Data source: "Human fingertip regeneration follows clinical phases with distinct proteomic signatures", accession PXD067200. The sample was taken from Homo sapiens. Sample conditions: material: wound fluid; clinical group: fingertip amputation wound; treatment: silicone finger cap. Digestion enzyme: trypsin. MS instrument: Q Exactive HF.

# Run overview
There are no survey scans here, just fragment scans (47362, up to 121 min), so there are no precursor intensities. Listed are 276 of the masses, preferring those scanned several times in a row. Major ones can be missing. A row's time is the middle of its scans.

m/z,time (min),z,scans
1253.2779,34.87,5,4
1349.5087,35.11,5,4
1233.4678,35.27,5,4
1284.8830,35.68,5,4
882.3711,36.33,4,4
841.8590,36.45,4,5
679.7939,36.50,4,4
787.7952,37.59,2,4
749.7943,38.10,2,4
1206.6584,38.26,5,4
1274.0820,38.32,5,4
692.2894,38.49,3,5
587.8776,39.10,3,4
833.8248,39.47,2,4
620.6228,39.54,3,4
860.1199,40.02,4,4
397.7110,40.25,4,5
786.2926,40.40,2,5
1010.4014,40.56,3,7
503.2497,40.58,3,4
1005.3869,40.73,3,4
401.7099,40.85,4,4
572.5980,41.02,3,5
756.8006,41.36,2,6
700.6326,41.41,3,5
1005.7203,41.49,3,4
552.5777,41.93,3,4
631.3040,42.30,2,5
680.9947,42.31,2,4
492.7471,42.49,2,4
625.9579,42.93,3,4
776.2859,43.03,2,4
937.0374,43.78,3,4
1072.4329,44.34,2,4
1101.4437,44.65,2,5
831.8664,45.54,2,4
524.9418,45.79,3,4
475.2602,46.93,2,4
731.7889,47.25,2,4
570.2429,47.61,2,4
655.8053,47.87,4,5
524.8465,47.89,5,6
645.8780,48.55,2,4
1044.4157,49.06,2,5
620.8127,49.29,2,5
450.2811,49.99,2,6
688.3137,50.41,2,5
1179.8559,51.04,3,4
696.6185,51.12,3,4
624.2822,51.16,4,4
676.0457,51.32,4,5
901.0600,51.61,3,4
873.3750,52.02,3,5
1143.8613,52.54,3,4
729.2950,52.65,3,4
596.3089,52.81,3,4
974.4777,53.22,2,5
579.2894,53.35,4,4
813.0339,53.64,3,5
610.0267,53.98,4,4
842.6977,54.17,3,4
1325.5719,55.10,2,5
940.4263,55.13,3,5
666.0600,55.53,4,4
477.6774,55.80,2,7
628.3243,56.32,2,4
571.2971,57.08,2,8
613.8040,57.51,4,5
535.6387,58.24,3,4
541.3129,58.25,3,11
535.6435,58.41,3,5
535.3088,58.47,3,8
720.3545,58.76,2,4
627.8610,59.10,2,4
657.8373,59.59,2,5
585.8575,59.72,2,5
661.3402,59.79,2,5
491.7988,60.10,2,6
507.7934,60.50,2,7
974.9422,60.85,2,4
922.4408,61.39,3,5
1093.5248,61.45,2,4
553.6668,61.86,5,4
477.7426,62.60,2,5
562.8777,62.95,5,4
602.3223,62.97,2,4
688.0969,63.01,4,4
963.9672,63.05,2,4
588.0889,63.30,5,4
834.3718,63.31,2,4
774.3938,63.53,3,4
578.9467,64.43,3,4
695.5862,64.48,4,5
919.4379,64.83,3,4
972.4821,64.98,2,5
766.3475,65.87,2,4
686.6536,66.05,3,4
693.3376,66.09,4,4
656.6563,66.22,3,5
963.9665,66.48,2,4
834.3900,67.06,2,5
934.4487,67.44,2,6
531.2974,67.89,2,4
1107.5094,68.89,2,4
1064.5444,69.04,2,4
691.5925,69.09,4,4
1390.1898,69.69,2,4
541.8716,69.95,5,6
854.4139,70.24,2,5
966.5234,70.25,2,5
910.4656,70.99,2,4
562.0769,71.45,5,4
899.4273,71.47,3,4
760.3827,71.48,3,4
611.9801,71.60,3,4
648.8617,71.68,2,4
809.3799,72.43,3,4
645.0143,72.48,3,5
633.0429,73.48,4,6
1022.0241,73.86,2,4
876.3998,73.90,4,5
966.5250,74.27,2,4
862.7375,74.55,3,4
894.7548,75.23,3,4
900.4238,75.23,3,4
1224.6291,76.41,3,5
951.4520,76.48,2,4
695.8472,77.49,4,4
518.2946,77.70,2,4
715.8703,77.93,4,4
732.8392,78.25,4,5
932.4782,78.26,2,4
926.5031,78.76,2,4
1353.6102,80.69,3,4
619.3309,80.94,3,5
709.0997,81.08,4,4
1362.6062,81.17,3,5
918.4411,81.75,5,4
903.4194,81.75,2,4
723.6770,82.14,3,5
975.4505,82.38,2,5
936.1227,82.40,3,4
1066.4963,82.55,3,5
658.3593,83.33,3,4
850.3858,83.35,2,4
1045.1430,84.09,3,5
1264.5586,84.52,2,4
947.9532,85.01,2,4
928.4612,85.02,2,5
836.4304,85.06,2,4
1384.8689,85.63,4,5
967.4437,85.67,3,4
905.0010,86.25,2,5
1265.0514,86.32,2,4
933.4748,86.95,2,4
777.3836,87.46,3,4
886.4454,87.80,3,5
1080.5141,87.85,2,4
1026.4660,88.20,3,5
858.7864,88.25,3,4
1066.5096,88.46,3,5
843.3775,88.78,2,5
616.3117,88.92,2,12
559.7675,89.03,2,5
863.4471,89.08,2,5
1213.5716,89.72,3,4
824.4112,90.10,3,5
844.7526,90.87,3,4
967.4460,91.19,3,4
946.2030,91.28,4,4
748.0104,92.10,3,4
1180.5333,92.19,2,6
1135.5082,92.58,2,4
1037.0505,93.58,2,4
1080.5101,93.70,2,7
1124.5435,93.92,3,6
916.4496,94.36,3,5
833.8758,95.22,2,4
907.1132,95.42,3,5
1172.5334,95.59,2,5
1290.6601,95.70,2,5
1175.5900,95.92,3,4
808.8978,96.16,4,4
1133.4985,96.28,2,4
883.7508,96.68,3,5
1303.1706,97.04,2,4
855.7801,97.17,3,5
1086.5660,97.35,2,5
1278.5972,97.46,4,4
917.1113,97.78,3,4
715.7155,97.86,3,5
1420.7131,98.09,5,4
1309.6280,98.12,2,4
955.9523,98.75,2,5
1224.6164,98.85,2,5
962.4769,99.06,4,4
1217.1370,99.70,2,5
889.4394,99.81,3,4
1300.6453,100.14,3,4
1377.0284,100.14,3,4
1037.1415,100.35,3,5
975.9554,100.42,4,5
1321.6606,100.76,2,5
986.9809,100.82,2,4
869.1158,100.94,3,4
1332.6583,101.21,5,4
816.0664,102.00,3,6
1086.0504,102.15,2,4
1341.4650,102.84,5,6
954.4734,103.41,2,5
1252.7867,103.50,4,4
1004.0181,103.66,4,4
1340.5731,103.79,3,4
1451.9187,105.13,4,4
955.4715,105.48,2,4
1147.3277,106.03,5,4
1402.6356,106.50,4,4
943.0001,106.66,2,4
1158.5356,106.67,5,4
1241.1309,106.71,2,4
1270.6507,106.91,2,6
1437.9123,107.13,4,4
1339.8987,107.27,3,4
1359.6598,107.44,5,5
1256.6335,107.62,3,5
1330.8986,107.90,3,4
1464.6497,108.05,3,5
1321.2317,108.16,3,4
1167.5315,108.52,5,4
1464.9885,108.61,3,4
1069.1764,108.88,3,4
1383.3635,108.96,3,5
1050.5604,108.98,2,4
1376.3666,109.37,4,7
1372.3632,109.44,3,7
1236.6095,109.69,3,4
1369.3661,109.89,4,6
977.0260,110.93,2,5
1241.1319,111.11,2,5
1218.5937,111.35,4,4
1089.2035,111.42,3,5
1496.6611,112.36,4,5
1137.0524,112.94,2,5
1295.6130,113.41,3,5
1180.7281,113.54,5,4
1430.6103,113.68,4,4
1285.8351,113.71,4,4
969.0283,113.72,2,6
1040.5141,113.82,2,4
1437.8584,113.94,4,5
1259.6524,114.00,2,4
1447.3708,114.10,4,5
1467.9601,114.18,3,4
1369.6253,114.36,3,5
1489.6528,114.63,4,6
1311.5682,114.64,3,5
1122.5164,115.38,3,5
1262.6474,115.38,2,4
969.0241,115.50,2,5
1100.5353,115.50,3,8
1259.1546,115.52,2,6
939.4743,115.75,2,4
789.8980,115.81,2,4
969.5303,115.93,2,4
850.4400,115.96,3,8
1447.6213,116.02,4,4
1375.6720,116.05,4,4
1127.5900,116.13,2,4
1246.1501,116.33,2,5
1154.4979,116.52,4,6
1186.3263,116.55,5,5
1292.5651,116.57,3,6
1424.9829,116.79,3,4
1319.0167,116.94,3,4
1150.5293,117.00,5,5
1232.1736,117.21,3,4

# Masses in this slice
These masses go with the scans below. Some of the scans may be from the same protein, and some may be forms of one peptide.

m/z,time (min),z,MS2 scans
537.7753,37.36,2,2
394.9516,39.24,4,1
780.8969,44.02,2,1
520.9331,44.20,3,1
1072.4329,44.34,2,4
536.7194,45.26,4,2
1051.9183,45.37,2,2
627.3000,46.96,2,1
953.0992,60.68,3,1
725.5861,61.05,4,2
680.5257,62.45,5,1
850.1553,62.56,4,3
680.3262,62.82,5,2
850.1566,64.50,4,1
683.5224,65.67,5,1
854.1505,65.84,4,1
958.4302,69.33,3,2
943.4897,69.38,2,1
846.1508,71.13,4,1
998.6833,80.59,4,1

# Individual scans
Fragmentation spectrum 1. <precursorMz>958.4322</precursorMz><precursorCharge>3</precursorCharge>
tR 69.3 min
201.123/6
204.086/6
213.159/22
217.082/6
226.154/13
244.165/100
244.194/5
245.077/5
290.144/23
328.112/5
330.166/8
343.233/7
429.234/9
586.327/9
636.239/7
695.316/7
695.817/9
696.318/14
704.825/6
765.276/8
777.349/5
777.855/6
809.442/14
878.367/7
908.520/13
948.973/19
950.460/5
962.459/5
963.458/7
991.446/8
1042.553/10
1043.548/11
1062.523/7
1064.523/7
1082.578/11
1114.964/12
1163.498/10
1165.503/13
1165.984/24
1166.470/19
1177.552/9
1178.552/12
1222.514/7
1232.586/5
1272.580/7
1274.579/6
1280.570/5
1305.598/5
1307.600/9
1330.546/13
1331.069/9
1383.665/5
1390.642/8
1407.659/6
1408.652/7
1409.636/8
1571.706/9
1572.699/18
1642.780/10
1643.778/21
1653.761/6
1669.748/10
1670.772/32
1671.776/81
Marked peaks: y2 (290.144), y5 (636.239), y6 (765.276), y7 (878.367), y8 (991.446), y10 (1163.498), y22^2+ (1331.069), b2 (213.159), b4 (429.234)
ID: LVTDLTKVH[Oxidation]TEC[Carbamidomethyl]C[Carbamidomethyl]HGDLLEC[Carbamidomethyl]ADDR (very low, 20%) or LVTDLTKVHTEC[Carbamidomethyl]C[Carbamidomethyl]H[Oxidation]GDLLEC[Carbamidomethyl]ADDR (very low, 20%)
The site of the modification is ambiguous.

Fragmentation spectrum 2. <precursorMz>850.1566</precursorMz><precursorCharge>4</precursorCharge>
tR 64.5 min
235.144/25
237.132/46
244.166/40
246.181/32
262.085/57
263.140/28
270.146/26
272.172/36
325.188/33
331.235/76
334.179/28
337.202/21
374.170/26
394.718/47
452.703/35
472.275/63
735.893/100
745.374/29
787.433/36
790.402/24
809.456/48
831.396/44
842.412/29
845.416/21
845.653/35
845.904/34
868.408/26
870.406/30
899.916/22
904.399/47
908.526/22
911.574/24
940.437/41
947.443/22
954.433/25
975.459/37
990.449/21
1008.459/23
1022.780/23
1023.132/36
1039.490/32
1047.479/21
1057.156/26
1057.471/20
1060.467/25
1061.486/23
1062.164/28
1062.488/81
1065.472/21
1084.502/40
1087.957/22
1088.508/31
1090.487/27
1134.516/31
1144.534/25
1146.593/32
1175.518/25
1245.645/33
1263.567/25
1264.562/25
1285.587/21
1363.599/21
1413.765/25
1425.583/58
Marked peaks: none made
ID: unknown

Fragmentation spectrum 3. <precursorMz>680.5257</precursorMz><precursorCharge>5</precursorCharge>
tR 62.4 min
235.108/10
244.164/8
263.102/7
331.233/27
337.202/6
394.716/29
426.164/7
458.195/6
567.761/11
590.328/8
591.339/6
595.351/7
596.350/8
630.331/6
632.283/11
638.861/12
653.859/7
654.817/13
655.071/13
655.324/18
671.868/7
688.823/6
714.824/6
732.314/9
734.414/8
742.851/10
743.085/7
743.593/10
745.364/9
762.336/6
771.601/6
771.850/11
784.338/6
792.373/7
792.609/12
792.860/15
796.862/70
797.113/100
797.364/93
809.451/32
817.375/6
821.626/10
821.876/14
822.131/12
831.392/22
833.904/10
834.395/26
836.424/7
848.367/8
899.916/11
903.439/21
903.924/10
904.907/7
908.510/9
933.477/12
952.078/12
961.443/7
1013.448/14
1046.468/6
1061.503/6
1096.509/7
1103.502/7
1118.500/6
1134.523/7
Marked peaks: y3 (331.233), y6^2+ (337.202), y7^2+ (394.716), y8 (903.439), y10 (1134.523), y10^2+ (567.761), y11^2+ (632.283), y12^2+ (688.823), y13^2+ (745.364), y15^2+ (831.392), y16^2+ (899.916), b24^3+ (961.443)
ID: [Carbamyl]-LVTDLTKVHTEC[Carbamidomethyl]C[Carbamidomethyl]HGDLLEC[Carbamidomethyl]ADDRADLAK (very low, 25%) or LVTDLTK[Carbamyl]VHTEC[Carbamidomethyl]C[Carbamidomethyl]HGDLLEC[Carbamidomethyl]ADDRADLAK (very low, 10%)
The site of the modification is ambiguous.

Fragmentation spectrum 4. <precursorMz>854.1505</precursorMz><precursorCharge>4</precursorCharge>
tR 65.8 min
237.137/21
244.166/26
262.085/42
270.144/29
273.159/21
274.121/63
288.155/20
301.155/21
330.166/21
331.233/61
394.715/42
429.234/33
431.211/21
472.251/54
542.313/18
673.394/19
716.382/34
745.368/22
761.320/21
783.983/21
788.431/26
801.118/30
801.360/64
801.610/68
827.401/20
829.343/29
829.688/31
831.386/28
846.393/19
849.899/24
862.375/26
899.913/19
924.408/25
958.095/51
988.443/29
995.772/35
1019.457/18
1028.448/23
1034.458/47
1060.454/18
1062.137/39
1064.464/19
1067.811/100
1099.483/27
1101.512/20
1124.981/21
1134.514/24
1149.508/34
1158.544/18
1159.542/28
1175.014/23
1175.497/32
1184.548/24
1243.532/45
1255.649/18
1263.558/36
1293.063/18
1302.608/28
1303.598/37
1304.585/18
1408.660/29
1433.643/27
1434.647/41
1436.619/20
Marked peaks: y3 (331.233), y6 (673.394), y7 (788.431), y7^2+ (394.715), y10 (1134.514), y11 (1263.558), y13^2+ (745.368), y15^2+ (831.386), y16^2+ (899.913), y20^2+ (1175.014), y21^2+ (1243.532), y21^3+ (829.343), y22^2+ (1293.063), y22^3+ (862.375), y23^3+ (924.408), y24^2+ (1436.619), y24^3+ (958.095), y25^3+ (995.772), y27^3+ (1067.811), b4 (429.234), b5 (542.313), b17^2+ (1019.457), b26^3+ (1028.448), b22-H2O^2+ (1304.585), p-NH3^4+ (849.899), int TDL (330.166), int TDLT (431.211)
ID: LVTDLTK[Carboxymethyl]VHTEC[Carbamidomethyl]C[Carbamidomethyl]HGDLLEC[Carbamidomethyl]ADDRADLAK (moderate, 70%)

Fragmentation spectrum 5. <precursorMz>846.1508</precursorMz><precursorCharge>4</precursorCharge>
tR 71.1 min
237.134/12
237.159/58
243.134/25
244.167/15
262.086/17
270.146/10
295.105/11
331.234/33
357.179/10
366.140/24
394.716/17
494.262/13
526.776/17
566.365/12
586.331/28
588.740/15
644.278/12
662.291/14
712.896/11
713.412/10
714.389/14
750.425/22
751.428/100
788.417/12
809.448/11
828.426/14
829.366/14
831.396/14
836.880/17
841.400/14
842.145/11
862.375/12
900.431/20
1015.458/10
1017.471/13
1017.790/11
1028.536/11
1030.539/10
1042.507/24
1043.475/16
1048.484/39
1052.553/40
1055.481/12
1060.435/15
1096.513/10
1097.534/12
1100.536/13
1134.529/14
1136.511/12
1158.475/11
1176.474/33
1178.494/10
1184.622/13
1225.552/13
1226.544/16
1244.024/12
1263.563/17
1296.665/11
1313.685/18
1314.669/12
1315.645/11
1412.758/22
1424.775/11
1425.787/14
Marked peaks: none made
ID: unassigned

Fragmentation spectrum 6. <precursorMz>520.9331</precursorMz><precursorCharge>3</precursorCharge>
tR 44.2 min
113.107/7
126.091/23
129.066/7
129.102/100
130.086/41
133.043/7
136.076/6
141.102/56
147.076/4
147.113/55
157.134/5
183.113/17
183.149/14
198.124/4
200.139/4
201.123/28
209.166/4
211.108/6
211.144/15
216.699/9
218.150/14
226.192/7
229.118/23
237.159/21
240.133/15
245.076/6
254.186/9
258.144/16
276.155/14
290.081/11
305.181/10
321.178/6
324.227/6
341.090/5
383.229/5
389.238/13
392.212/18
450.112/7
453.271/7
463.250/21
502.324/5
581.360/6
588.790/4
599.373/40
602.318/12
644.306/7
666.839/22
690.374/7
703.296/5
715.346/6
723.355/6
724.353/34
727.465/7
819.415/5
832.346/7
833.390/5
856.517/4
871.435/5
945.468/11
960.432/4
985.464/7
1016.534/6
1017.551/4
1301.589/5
Marked peaks: y1 (147.113), y2 (218.150), y3 (305.181), y4 (392.212), y5 (463.250), y7 (690.374), y8 (819.415), y11^2+ (602.318), y12^2+ (666.839), y13^2+ (724.353), b2 (229.118), y1-H2O (129.102), y1-NH3 (130.086), y2-H2O (200.139), y13-H2O^2+ (715.346), b2-H2O (211.108), a2 (201.123), imm. K(ac)-NH3 (126.091)
ID: LDELRDEGK[Acetyl]ASSAK (high, 90%)

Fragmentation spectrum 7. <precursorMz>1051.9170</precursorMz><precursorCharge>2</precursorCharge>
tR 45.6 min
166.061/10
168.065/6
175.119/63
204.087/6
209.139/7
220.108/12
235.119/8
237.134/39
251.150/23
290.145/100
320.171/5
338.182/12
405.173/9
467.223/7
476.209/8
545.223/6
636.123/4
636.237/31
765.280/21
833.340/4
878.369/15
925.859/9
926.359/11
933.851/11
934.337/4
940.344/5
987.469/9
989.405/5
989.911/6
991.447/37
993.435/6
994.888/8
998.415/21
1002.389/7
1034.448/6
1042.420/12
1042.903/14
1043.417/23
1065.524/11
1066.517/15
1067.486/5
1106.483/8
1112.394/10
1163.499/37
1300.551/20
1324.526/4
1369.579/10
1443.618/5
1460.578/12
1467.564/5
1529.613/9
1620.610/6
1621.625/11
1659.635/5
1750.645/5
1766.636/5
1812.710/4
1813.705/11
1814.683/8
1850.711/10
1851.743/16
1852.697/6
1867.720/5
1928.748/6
Marked peaks: none made
ID: none found

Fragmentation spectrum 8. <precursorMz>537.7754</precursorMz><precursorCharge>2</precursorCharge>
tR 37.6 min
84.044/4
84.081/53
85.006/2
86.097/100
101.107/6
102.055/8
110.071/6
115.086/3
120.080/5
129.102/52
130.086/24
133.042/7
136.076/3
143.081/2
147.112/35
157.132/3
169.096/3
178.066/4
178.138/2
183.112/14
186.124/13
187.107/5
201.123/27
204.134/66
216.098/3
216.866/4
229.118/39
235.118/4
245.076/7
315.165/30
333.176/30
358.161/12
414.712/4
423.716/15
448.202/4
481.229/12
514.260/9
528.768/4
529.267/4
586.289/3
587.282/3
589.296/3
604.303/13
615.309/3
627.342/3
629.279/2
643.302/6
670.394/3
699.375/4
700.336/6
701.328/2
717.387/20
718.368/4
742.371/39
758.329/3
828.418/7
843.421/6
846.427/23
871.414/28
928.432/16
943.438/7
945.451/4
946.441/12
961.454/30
Relative to scan 6, the neutral mass is about 486.24 Da lighter. The peaks in common include that scan's b2 and y1. Shifted by that mass, divided by the ion's charge: that scan's y7 to 204.134 (y2 here), y8 to 333.176 (y3 here), y12^2+ to 423.716 (y7^2+ here), y13^2+ to 481.229 (y8^2+ here).
Marked peaks: y1 (147.112), y2 (204.134), y3 (333.176), y4 (448.202), y5 (604.303), y6 (717.387), y7 (846.427), y7^2+ (423.716), y8 (961.454), y8^2+ (481.229), b2 (229.118), b3 (358.161), b5 (627.342), b6 (742.371), b7 (871.414), b8 (928.432), y1-H2O (129.102), y1-NH3 (130.086), y2-H2O (186.124), y2-NH3 (187.107), y3-H2O (315.165), y5-H2O (586.289), y5-NH3 (587.282), y6-H2O (699.375), y7-H2O (828.418), y7-H2O^2+ (414.712), y8-H2O (943.438), a2 (201.123), a7 (843.421), p-H2O^2+ (528.768), int DE (245.076), int DELR (514.260), imm. E-H2O (84.044), imm. K-NH3 (84.081), imm. L/I (86.097), imm. K (101.107), imm. E (102.055), p-H2O^2+ 13C (529.267)
ID: LDELRDEGK (very high, 99%)

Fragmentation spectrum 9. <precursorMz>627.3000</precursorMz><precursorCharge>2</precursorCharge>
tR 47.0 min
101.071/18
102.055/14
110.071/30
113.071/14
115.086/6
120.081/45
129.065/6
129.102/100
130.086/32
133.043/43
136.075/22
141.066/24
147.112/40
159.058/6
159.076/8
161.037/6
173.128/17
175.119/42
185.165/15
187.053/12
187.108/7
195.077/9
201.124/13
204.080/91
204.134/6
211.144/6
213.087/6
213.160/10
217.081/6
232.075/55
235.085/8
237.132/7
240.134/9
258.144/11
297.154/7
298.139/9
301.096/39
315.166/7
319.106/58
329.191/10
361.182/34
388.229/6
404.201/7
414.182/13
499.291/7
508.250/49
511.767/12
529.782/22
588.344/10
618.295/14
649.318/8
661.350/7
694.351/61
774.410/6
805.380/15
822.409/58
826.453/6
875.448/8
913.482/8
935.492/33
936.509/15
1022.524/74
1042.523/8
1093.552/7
Marked peaks: y1 (175.119), y3 (361.182), y4 (508.250), y5 (694.351), y6 (822.409), y7 (935.492), y8 (1022.524), y8^2+ (511.767), y9 (1093.552), b2 (232.075), b3 (319.106), y6-NH3 (805.380), b3-H2O (301.096), b4-H2O (414.182), a1 (133.043), a2 (204.080), p-H2O^2+ (618.295), int AS-H2O (141.066), int AS (159.076), int SL-CO (173.128), int SL (201.124), int QK[Carboxymethyl] (315.166), imm. Q (101.071), imm. E (102.055), imm. F (120.081)
ID: C[Carbamidomethyl]ASLQK[Carboxymethyl]FGER (very low, 35%) or C[Carbamidomethyl]ASIQK[Carboxymethyl]FGER (very low, 35%)
Mass alone cannot separate the I and L versions.

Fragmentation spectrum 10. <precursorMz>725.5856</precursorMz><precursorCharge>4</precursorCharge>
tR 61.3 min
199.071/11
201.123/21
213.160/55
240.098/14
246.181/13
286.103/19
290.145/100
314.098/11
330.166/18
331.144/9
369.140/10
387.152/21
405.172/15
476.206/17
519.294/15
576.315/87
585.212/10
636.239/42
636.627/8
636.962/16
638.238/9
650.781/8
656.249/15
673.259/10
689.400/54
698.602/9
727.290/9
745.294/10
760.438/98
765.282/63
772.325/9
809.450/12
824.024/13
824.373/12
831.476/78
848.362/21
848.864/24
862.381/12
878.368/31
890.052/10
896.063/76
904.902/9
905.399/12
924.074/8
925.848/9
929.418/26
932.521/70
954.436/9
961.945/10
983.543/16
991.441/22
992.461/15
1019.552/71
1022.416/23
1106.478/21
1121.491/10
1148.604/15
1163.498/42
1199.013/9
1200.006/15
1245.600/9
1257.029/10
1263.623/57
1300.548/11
Marked peaks: y2 (290.145), y3 (405.172), y4 (476.206), y5 (636.239), y6 (765.282), y7 (878.368), y8 (991.441), y9 (1106.478), y10 (1163.498), y11 (1300.548), y11^2+ (650.781), y15^2+ (925.848), y23^3+ (929.418), b2 (213.160), b16^3+ (636.962), int TDL (330.166)
ID: LVTDLTK[Acetyl]VHTEC[Carbamidomethyl]C[Carbamidomethyl]HGDLLEC[Carbamidomethyl]ADDR (moderate, 65%) or [Acetyl]-LVTDLTKVHTEC[Carbamidomethyl]C[Carbamidomethyl]HGDLLEC[Carbamidomethyl]ADDR (very low, 15%)
The site of the modification is ambiguous.

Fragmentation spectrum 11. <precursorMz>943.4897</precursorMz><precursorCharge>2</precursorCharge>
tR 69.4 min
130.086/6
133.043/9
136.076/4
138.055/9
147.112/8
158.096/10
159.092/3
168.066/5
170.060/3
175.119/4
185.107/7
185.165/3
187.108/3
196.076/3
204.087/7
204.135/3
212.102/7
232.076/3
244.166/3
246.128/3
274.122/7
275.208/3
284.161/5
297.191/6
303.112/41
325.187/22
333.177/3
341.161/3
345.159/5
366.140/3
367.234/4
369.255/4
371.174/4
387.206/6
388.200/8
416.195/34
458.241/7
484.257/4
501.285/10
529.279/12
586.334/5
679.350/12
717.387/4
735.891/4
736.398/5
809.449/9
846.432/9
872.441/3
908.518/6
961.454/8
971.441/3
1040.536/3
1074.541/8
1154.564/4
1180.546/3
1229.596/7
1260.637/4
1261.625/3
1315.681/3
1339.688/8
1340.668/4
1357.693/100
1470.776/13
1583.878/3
Against scan 8, this peptide measures about 811.43 Da heavier. Recurring here: that scan's y1, y2, y3, y6, y7 and y8. Moved by the same mass: scan 8's b2 to 1040.536 (b9 here).
Marked peaks: y1 (147.112), y2 (204.135), y3 (333.177), y6 (717.387), y7 (846.432), y8 (961.454), y9 (1074.541), y10 (1260.637), y11 (1357.693), y11^2+ (679.350), y12 (1470.776), y12^2+ (735.891), y14^2+ (872.441), b3 (303.112), b4 (416.195), b5 (529.279), b9 (1040.536), y1-NH3 (130.086), y2-NH3 (187.108), y11-H2O (1339.688), y11-NH3 (1340.668), a4 (388.200), a5 (501.285), int AC[Carbamidomethyl] (232.076), int C[Carbamidomethyl]L-CO (246.128), int C[Carbamidomethyl]L (274.122), int PK[Carboxymethyl] (284.161), int AC[Carbamidomethyl]L (345.159), int C[Carbamidomethyl]LL (387.206), int AC[Carbamidomethyl]LL (458.241), int C[Carbamidomethyl]LLP (484.257), imm. C(cam) (133.043), y12^2+ 13C (736.398)
ID: AAC[Carbamidomethyl]LLPK[Carboxymethyl]LDELRDEGK (moderate, 75%)

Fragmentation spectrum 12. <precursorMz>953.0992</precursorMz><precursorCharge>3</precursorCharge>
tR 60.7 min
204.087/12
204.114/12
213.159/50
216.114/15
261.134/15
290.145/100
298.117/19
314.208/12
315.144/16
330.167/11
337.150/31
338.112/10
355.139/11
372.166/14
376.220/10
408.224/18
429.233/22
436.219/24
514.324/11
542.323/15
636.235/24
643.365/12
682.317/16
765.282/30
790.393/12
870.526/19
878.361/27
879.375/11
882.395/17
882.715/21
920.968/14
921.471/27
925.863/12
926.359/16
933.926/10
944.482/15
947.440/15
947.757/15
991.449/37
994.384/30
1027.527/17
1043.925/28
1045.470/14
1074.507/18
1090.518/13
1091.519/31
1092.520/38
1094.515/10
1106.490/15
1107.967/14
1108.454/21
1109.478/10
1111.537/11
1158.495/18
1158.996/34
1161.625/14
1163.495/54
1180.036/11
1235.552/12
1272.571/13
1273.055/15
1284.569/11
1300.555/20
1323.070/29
Marked peaks: y2 (290.145), y5 (636.235), y6 (765.282), y7 (878.361), y8 (991.449), y9 (1106.490), y10 (1163.495), y11 (1300.555), y15^2+ (925.863), y16^2+ (994.384), y17^2+ (1043.925), y18^2+ (1107.967), y19^2+ (1158.495), y22^2+ (1323.070), b2 (213.159), b3 (314.208), b4 (429.233), b5 (542.323), b6 (643.365), b8 (870.526), b16^2+ (933.926), b19^2+ (1111.537), b22^2+ (1284.569), a5 (514.324), int TDL (330.167), y15^2+ 13C (926.359), y19^2+ 13C (1158.996)
ID: LVTDLTKVHTEC[Carbamidomethyl]C[Carbamidomethyl]HGDLLEC[Carbamidomethyl]ADDR (very high, 99%)

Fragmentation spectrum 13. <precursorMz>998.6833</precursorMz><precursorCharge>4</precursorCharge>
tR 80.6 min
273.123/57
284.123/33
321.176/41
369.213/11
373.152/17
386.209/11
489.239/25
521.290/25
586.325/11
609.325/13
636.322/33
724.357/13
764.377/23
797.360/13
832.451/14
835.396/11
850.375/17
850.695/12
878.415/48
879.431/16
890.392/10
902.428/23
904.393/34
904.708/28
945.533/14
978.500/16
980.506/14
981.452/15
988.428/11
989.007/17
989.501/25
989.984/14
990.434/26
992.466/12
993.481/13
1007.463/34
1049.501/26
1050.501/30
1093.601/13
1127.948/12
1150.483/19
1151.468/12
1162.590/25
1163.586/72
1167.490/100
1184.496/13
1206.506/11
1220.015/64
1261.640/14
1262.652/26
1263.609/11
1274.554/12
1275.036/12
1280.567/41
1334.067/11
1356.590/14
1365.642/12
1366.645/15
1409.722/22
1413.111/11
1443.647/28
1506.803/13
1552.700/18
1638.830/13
Marked peaks: none made
ID: no reliable match

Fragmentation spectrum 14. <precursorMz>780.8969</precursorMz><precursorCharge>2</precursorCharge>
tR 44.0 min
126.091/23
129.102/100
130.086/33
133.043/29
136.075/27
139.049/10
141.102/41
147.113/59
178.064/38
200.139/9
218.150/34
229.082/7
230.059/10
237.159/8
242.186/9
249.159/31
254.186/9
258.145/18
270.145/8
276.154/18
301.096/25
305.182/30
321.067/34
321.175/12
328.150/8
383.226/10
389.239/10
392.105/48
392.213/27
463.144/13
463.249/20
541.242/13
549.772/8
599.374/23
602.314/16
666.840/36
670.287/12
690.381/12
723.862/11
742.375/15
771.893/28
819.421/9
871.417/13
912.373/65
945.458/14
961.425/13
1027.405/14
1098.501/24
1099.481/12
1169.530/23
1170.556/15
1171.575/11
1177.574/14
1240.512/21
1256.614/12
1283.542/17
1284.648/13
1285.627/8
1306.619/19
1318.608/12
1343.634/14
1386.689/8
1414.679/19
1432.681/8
Same neutral mass as scan 6, in a different charge state and at about the same time. The peaks in common include scan 6's y2, y3, y4, y5, y7, y8, y11^2+ and y12^2+.
Marked peaks: y1 (147.113), y2 (218.150), y3 (305.182), y4 (392.213), y5 (463.249), y7 (690.381), y8 (819.421), y11^2+ (602.314), y12^2+ (666.840), b6 (742.375), b7 (871.417), b9^2+ (549.772), b11 (1256.614), b12 (1343.634), b13 (1414.679), y1-H2O (129.102), y1-NH3 (130.086), y2-H2O (200.139), a13 (1386.689), p-H2O^2+ (771.893), imm. K(ac)-NH3 (126.091)
ID: LDELRDEGK[Acetyl]ASSAK (high, 90%)

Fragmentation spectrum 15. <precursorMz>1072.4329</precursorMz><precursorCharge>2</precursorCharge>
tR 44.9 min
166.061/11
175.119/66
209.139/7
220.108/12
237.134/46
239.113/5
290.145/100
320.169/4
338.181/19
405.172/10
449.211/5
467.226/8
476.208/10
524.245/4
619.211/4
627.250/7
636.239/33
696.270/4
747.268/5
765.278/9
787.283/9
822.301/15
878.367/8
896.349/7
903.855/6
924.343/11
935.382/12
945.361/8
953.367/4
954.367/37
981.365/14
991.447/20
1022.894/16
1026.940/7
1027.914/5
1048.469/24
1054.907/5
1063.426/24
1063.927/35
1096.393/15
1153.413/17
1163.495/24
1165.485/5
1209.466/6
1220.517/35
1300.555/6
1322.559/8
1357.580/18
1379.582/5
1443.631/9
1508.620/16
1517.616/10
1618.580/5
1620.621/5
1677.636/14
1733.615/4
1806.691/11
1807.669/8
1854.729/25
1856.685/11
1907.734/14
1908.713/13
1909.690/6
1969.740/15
Marked peaks: y1 (175.119), y2 (290.145), y3 (405.172), y4 (476.208), y5 (636.239), y6 (822.301), y7 (935.382), y8 (1048.469), y9 (1163.495), y10 (1220.517), y11 (1357.580), y12 (1517.616), y13 (1677.636), y14 (1806.691), y15 (1907.734), y15^2+ (954.367), y16^2+ (1022.894), b2 (237.134), b3 (338.181), b4 (467.226), b5 (627.250), b6 (787.283), b7 (924.343), b8 (981.365), b9 (1096.393), b10 (1209.466), b11 (1322.559), b12 (1508.620), b15 (1854.729), b16 (1969.740), y5-NH3 (619.211), y15-H2O^2+ (945.361), b3-H2O (320.169), b4-H2O (449.211), a2 (209.139), a7 (896.349), a8 (953.367), p-H2O^2+ (1063.426), p-NH3^2+ (1063.927), int HT (239.113)
ID: VHTEC[Carbamidomethyl]C[Carbamidomethyl]HGDLLE[Carbamidomethyl]C[Carbamidomethyl]ADDR (low, 60%) or VHTEC[Carbamidomethyl]C[Carbamidomethyl]HGD[Carbamidomethyl]LLEC[Carbamidomethyl]ADDR (very low, 10%)
The site of the modification is ambiguous.

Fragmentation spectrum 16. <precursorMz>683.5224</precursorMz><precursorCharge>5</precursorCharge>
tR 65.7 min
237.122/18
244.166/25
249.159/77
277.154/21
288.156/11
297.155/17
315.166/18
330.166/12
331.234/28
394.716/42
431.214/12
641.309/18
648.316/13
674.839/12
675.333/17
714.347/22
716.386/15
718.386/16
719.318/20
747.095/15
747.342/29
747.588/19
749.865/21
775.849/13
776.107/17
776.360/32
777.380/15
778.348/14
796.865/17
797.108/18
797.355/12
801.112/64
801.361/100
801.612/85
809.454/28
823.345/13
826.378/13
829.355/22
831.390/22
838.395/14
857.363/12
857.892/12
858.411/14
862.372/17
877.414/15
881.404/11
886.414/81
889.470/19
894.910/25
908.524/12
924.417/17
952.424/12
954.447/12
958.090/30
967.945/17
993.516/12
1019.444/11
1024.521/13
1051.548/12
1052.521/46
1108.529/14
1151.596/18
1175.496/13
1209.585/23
Marked peaks: y3 (331.234), y7^2+ (394.716), y15^2+ (831.390), y21^3+ (829.355), y22^3+ (862.372), y23^3+ (924.417), y24^3+ (958.090), y8-NH3 (886.414)
ID: LVTDLTK[Carboxymethyl]VHTEC[Carbamidomethyl]C[Carbamidomethyl]HGDLLEC[Carbamidomethyl]ADDRADLAK (very low, 25%)

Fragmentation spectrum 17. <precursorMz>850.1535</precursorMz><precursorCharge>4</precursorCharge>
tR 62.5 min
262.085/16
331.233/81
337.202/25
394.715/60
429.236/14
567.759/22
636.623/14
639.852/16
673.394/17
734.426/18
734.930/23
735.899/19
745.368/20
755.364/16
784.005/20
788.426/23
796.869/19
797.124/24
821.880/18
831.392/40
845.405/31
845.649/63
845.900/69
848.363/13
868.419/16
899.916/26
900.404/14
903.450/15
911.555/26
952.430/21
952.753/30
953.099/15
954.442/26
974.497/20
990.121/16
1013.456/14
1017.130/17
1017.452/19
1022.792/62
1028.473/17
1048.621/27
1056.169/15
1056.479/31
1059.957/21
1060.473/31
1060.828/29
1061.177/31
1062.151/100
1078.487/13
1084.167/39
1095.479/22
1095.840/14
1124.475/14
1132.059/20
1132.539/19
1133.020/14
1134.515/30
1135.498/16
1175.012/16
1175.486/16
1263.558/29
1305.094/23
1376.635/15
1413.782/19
Marked peaks: y3 (331.233), y6 (673.394), y6^2+ (337.202), y7 (788.426), y7^2+ (394.715), y8 (903.450), y9 (974.497), y10 (1134.515), y10^2+ (567.759), y11 (1263.558), y12 (1376.635), y13^2+ (745.368), y15^2+ (831.392), y16^2+ (899.916), y18^2+ (1059.957), y19^2+ (1124.475), y20^2+ (1175.012), y24^3+ (952.753), y28^4+ (821.880), b4 (429.236), b19^2+ (1132.539), b19^3+ (755.364), b27^3+ (1060.828), p-H2O^4+ (845.649), p-NH3^4+ (845.900)
ID: LVTDLTK[Acetyl]VHTEC[Carbamidomethyl]C[Carbamidomethyl]HGDLLEC[Carbamidomethyl]ADDRADLAK (moderate, 70%) or [Acetyl]-LVTDLTKVHTEC[Carbamidomethyl]C[Carbamidomethyl]HGDLLEC[Carbamidomethyl]ADDRADLAK (very low, 15%)
The site of the modification is ambiguous.

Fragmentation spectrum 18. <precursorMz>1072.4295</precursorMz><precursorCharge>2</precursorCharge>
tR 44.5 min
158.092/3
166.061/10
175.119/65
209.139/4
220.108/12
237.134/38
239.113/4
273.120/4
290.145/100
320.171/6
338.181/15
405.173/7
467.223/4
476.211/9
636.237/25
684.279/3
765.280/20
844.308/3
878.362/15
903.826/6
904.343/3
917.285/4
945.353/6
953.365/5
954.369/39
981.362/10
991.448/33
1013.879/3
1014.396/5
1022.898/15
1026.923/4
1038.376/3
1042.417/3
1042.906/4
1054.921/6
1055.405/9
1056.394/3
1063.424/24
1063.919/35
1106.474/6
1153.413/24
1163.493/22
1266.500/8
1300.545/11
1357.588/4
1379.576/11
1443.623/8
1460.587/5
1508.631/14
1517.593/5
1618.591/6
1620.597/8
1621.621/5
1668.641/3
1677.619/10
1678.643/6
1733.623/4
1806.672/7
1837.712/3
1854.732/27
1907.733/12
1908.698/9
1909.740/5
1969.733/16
Compared with scan 12, this peptide measures about 713.43 Da lighter. Shared peaks include that scan's y2, y5, y6, y7, y8, y9, y10 and y11.
Marked peaks: y1 (175.119), y2 (290.145), y3 (405.173), y4 (476.211), y5 (636.237), y6 (765.280), y7 (878.362), y8 (991.448), y9 (1106.474), y10 (1163.493), y11 (1300.545), y12 (1460.587), y13 (1620.597), y14 (1806.672), y15 (1907.733), y15^2+ (954.369), y16^2+ (1022.898), b2 (237.134), b3 (338.181), b5 (684.279), b6 (844.308), b7 (981.362), b8 (1038.376), b9 (1153.413), b10 (1266.500), b11 (1379.576), b12 (1508.631), b13 (1668.641), b15 (1854.732), b16 (1969.733), y1-NH3 (158.092), y2-NH3 (273.120), y15-H2O^2+ (945.353), y16-H2O^2+ (1013.879), y16-NH3^2+ (1014.396), b3-H2O (320.171), a2 (209.139), a7 (953.365), p-H2O^2+ (1063.424), p-NH3^2+ (1063.919), int HT (239.113)
ID: VHTE[Carbamidomethyl]C[Carbamidomethyl]C[Carbamidomethyl]HGDLLEC[Carbamidomethyl]ADDR (moderate, 70%) or VHTEC[Carbamidomethyl]C[Carbamidomethyl]H[Carbamidomethyl]GDLLEC[Carbamidomethyl]ADDR (very low, 5%)
The site of the modification is ambiguous.

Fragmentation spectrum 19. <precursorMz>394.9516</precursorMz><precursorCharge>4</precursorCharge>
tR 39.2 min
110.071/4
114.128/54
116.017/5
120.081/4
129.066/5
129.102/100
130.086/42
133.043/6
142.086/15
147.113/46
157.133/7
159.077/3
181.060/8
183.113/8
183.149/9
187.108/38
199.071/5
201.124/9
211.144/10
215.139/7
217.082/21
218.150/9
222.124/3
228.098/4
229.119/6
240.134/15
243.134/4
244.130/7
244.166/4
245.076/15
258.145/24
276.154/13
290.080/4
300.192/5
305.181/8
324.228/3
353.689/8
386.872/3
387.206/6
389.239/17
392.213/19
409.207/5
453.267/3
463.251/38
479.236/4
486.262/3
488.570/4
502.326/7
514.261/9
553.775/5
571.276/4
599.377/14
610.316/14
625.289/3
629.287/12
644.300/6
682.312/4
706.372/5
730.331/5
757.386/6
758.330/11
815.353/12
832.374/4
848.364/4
Relative to scan 14, this peptide measures about 16.00 Da heavier. Recurring here: scan 14's y1, y2, y3, y4 and y5. Moved by the same mass, divided by the ion's charge: that scan's y7 to 706.372, y11^2+ to 610.316.
Marked peaks: y1 (147.113), y2 (218.150), y3 (305.181), y4 (392.213), y5 (463.251), y7 (706.372), y7^2+ (353.689), y10^2+ (553.775), y11^2+ (610.316), y13^3+ (488.570), b2 (229.119), y1-H2O (129.102), y1-NH3 (130.086), y8-H2O^2+ (409.207), a2 (201.124), int DELR (514.261)
ID: LDELRDEGK[Carboxymethyl]ASSAK (moderate, 75%)

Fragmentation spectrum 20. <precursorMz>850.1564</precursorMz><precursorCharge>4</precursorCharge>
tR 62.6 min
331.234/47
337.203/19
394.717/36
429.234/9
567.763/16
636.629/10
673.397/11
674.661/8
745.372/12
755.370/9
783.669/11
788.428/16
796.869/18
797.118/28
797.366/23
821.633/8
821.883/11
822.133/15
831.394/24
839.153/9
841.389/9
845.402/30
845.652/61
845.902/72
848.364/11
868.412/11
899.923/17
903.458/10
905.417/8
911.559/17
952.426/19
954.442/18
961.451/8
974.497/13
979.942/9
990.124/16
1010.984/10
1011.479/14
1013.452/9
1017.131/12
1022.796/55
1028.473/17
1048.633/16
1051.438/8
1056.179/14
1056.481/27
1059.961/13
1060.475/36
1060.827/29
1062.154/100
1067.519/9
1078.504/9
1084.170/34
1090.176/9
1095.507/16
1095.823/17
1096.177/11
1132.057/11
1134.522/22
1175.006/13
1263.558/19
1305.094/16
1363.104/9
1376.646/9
Marked peaks: y3 (331.234), y6 (673.397), y6^2+ (337.203), y7 (788.428), y7^2+ (394.717), y8 (903.458), y9 (974.497), y10 (1134.522), y10^2+ (567.763), y11 (1263.558), y12 (1376.646), y13^2+ (745.372), y15^2+ (831.394), y16^2+ (899.923), y17^2+ (979.942), y18^2+ (1059.961), y20^2+ (1175.006), y20^3+ (783.669), y27^4+ (797.118), y28^3+ (1095.507), y28^4+ (821.883), b4 (429.234), b17^2+ (1011.479), b17^3+ (674.661), b19^3+ (755.370), b23^2+ (1363.104), b27^3+ (1060.827), y18-NH3^2+ (1051.438), p-H2O^4+ (845.652), p-NH3^4+ (845.902), y27^4+ 13C (797.366), y28^4+ 13C (822.133)
ID: LVTDLTK[Trimethyl]VHTEC[Carbamidomethyl]C[Carbamidomethyl]HGDLLEC[Carbamidomethyl]ADDRADLAK (moderate, 80%)

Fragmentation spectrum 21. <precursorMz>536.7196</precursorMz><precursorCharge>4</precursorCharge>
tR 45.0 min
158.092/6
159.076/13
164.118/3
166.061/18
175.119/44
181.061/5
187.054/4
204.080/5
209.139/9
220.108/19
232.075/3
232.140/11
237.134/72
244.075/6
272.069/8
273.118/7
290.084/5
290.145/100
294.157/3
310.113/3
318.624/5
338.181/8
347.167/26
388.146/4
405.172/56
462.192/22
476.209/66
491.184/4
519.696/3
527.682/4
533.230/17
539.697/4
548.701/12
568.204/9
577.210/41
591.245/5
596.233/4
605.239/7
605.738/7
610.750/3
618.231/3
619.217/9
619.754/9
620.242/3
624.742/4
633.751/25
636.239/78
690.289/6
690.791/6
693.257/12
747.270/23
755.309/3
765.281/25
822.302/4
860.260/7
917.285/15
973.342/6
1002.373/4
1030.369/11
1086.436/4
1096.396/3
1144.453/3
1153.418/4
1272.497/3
Marked peaks: y1 (175.119), y2 (290.145), y3 (405.172), y4 (476.209), y5 (636.239), y5^2+ (318.624), y6 (765.281), b2 (237.134), b3 (338.181), b7^2+ (491.184), b8^2+ (519.696), b9 (1153.418), b9^2+ (577.210), b10^2+ (633.751), b11^2+ (690.289), y1-NH3 (158.092), y2-NH3 (273.118), y3-NH3 (388.146), y5-H2O (618.231), y5-NH3 (619.217), y5-NH3^2+ (310.113), y6-H2O (747.270), b9-H2O^2+ (568.204), b10-H2O^2+ (624.742), a2 (209.139), int C[Carbamidomethyl]A-CO (204.080), int C[Carbamidomethyl]A (232.075), b11^2+ 13C (690.791)
ID: VHTEC[Carbamidomethyl]C[Carbamidomethyl]H[Carbamidomethyl]GDLLEC[Carbamidomethyl]ADDR (low, 45%) or VHTE[Carbamidomethyl]C[Carbamidomethyl]C[Carbamidomethyl]HGDLLEC[Carbamidomethyl]ADDR (very low, 25%)
The site of the modification is ambiguous.

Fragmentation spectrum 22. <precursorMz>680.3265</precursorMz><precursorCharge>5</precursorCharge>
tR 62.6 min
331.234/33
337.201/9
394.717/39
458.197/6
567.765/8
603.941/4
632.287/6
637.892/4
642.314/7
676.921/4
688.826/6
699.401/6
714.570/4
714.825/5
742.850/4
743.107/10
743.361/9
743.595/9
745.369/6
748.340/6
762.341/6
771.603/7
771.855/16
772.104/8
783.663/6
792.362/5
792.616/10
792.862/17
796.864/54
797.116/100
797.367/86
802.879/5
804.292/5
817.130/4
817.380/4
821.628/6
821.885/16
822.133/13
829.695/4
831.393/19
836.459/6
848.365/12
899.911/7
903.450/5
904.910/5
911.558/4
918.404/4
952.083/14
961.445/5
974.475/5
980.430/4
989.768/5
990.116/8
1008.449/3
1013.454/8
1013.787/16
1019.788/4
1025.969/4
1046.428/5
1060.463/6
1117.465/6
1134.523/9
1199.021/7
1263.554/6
Marked peaks: y3 (331.234), y6^2+ (337.201), y7^2+ (394.717), y8 (903.450), y9 (974.475), y10 (1134.523), y10^2+ (567.765), y11 (1263.554), y11^2+ (632.287), y12^2+ (688.826), y13^2+ (745.369), y14^2+ (802.879), y15^2+ (831.393), y16^2+ (899.911), y20^3+ (783.663), p-NH3^5+ (676.921), int ADDR (458.197)
ID: [Acetyl]-LVTDLTKVHTEC[Carbamidomethyl]C[Carbamidomethyl]HGDLLEC[Carbamidomethyl]ADDRADLAK (very low, 30%) or LVTDLTK[Acetyl]VHTEC[Carbamidomethyl]C[Carbamidomethyl]HGDLLEC[Carbamidomethyl]ADDRADLAK (very low, 10%)
The site of the modification is ambiguous.

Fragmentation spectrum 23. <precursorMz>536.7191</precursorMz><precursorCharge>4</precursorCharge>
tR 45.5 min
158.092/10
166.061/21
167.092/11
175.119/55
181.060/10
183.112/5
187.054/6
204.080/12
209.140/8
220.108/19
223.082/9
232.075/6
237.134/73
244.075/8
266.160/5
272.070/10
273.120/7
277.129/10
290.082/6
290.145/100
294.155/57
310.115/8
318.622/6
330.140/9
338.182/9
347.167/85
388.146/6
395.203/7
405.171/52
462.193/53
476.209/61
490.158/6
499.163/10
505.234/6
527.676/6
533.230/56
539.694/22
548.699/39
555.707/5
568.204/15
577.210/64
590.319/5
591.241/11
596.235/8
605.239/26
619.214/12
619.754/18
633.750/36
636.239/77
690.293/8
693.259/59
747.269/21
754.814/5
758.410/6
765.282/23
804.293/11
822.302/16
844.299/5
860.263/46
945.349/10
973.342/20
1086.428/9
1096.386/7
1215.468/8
Marked peaks: y1 (175.119), y2 (290.145), y3 (405.171), y4 (476.209), y5 (636.239), y5^2+ (318.622), y6 (765.282), b2 (237.134), b3 (338.182), b9^2+ (577.210), b10^2+ (633.750), b11^2+ (690.293), b12^2+ (754.814), y1-NH3 (158.092), y2-NH3 (273.120), y3-NH3 (388.146), y5-NH3 (619.214), y6-H2O (747.269), b9-H2O^2+ (568.204), a2 (209.140), int C[Carbamidomethyl]A-CO (204.080), int C[Carbamidomethyl]A (232.075), int EC[Carbamidomethyl]-H2O (272.070), int EC[Carbamidomethyl] (290.082)
ID: VHTEC[Carbamidomethyl]C[Carbamidomethyl]H[Carbamidomethyl]GDLLEC[Carbamidomethyl]ADDR (very low, 20%) or VHTE[Carbamidomethyl]C[Carbamidomethyl]C[Carbamidomethyl]HGDLLEC[Carbamidomethyl]ADDR (very low, 20%) or VHTEC[Carbamidomethyl]C[Carbamidomethyl]HGD[Carbamidomethyl]LLEC[Carbamidomethyl]ADDR (very low, 15%) or VH[Carbamidomethyl]TEC[Carbamidomethyl]C[Carbamidomethyl]HGDLLEC[Carbamidomethyl]ADDR (very low, 5%)
The site of the modification is ambiguous.

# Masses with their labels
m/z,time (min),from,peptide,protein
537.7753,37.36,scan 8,LDELRDEGK,ALB
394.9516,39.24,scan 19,LDELRDEGK[Carboxymethyl]ASSAK (uncertain),"ALB, if the peptide is right"
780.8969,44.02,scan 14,LDELRDEGK[Acetyl]ASSAK,ALB
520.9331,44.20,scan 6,LDELRDEGK[Acetyl]ASSAK,ALB
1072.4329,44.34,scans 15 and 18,VHTE[Carbamidomethyl]C[Carbamidomethyl]C[Carbamidomethyl]HGDLLEC[Carbamidomethyl]ADDR (uncertain),"ALB, if the peptide is right"
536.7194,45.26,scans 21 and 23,VHTEC[Carbamidomethyl]C[Carbamidomethyl]H[Carbamidomethyl]GDLLEC[Carbamidomethyl]ADDR (only a guess),"ALB, if the peptide is right"
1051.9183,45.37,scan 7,no label,-
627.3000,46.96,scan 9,C[Carbamidomethyl]ASLQK[Carboxymethyl]FGER (only a guess),"ALB, if the peptide is right"
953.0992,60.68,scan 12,LVTDLTKVHTEC[Carbamidomethyl]C[Carbamidomethyl]HGDLLEC[Carbamidomethyl]ADDR,ALB
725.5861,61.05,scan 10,LVTDLTK[Acetyl]VHTEC[Carbamidomethyl]C[Carbamidomethyl]HGDLLEC[Carbamidomethyl]ADDR (uncertain),"ALB, if the peptide is right"
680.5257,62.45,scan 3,[Carbamyl]-LVTDLTKVHTEC[Carbamidomethyl]C[Carbamidomethyl]HGDLLEC[Carbamidomethyl]ADDRADLAK (only a guess),"ALB, if the peptide is right"
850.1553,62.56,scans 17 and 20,LVTDLTK[Trimethyl]VHTEC[Carbamidomethyl]C[Carbamidomethyl]HGDLLEC[Carbamidomethyl]ADDRADLAK (uncertain),"ALB, if the peptide is right"
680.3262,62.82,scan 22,[Acetyl]-LVTDLTKVHTEC[Carbamidomethyl]C[Carbamidomethyl]HGDLLEC[Carbamidomethyl]ADDRADLAK (only a guess),"ALB, if the peptide is right"
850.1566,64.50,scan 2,no label,-
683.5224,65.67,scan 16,LVTDLTK[Carboxymethyl]VHTEC[Carbamidomethyl]C[Carbamidomethyl]HGDLLEC[Carbamidomethyl]ADDRADLAK (only a guess),"ALB, if the peptide is right"
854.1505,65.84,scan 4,LVTDLTK[Carboxymethyl]VHTEC[Carbamidomethyl]C[Carbamidomethyl]HGDLLEC[Carbamidomethyl]ADDRADLAK (uncertain),"ALB, if the peptide is right"
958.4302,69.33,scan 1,LVTDLTKVH[Oxidation]TEC[Carbamidomethyl]C[Carbamidomethyl]HGDLLEC[Carbamidomethyl]ADDR (only a guess),"ALB, if the peptide is right"
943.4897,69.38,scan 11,AAC[Carbamidomethyl]LLPK[Carboxymethyl]LDELRDEGK (uncertain),"ALB, if the peptide is right"
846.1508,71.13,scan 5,no label,-
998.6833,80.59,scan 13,no label,-

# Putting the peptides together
- Scans 6, 8, 12, 14 and 17: 4 peptides of Albumin (ALB, P02768). These scans cover residues 206-219 and 258-286 of its 609 residues. Scans 1, 3, 4, 9, 10, 11, 15, 16, 18, 19, 20, 21, 22 and 23 may belong here too.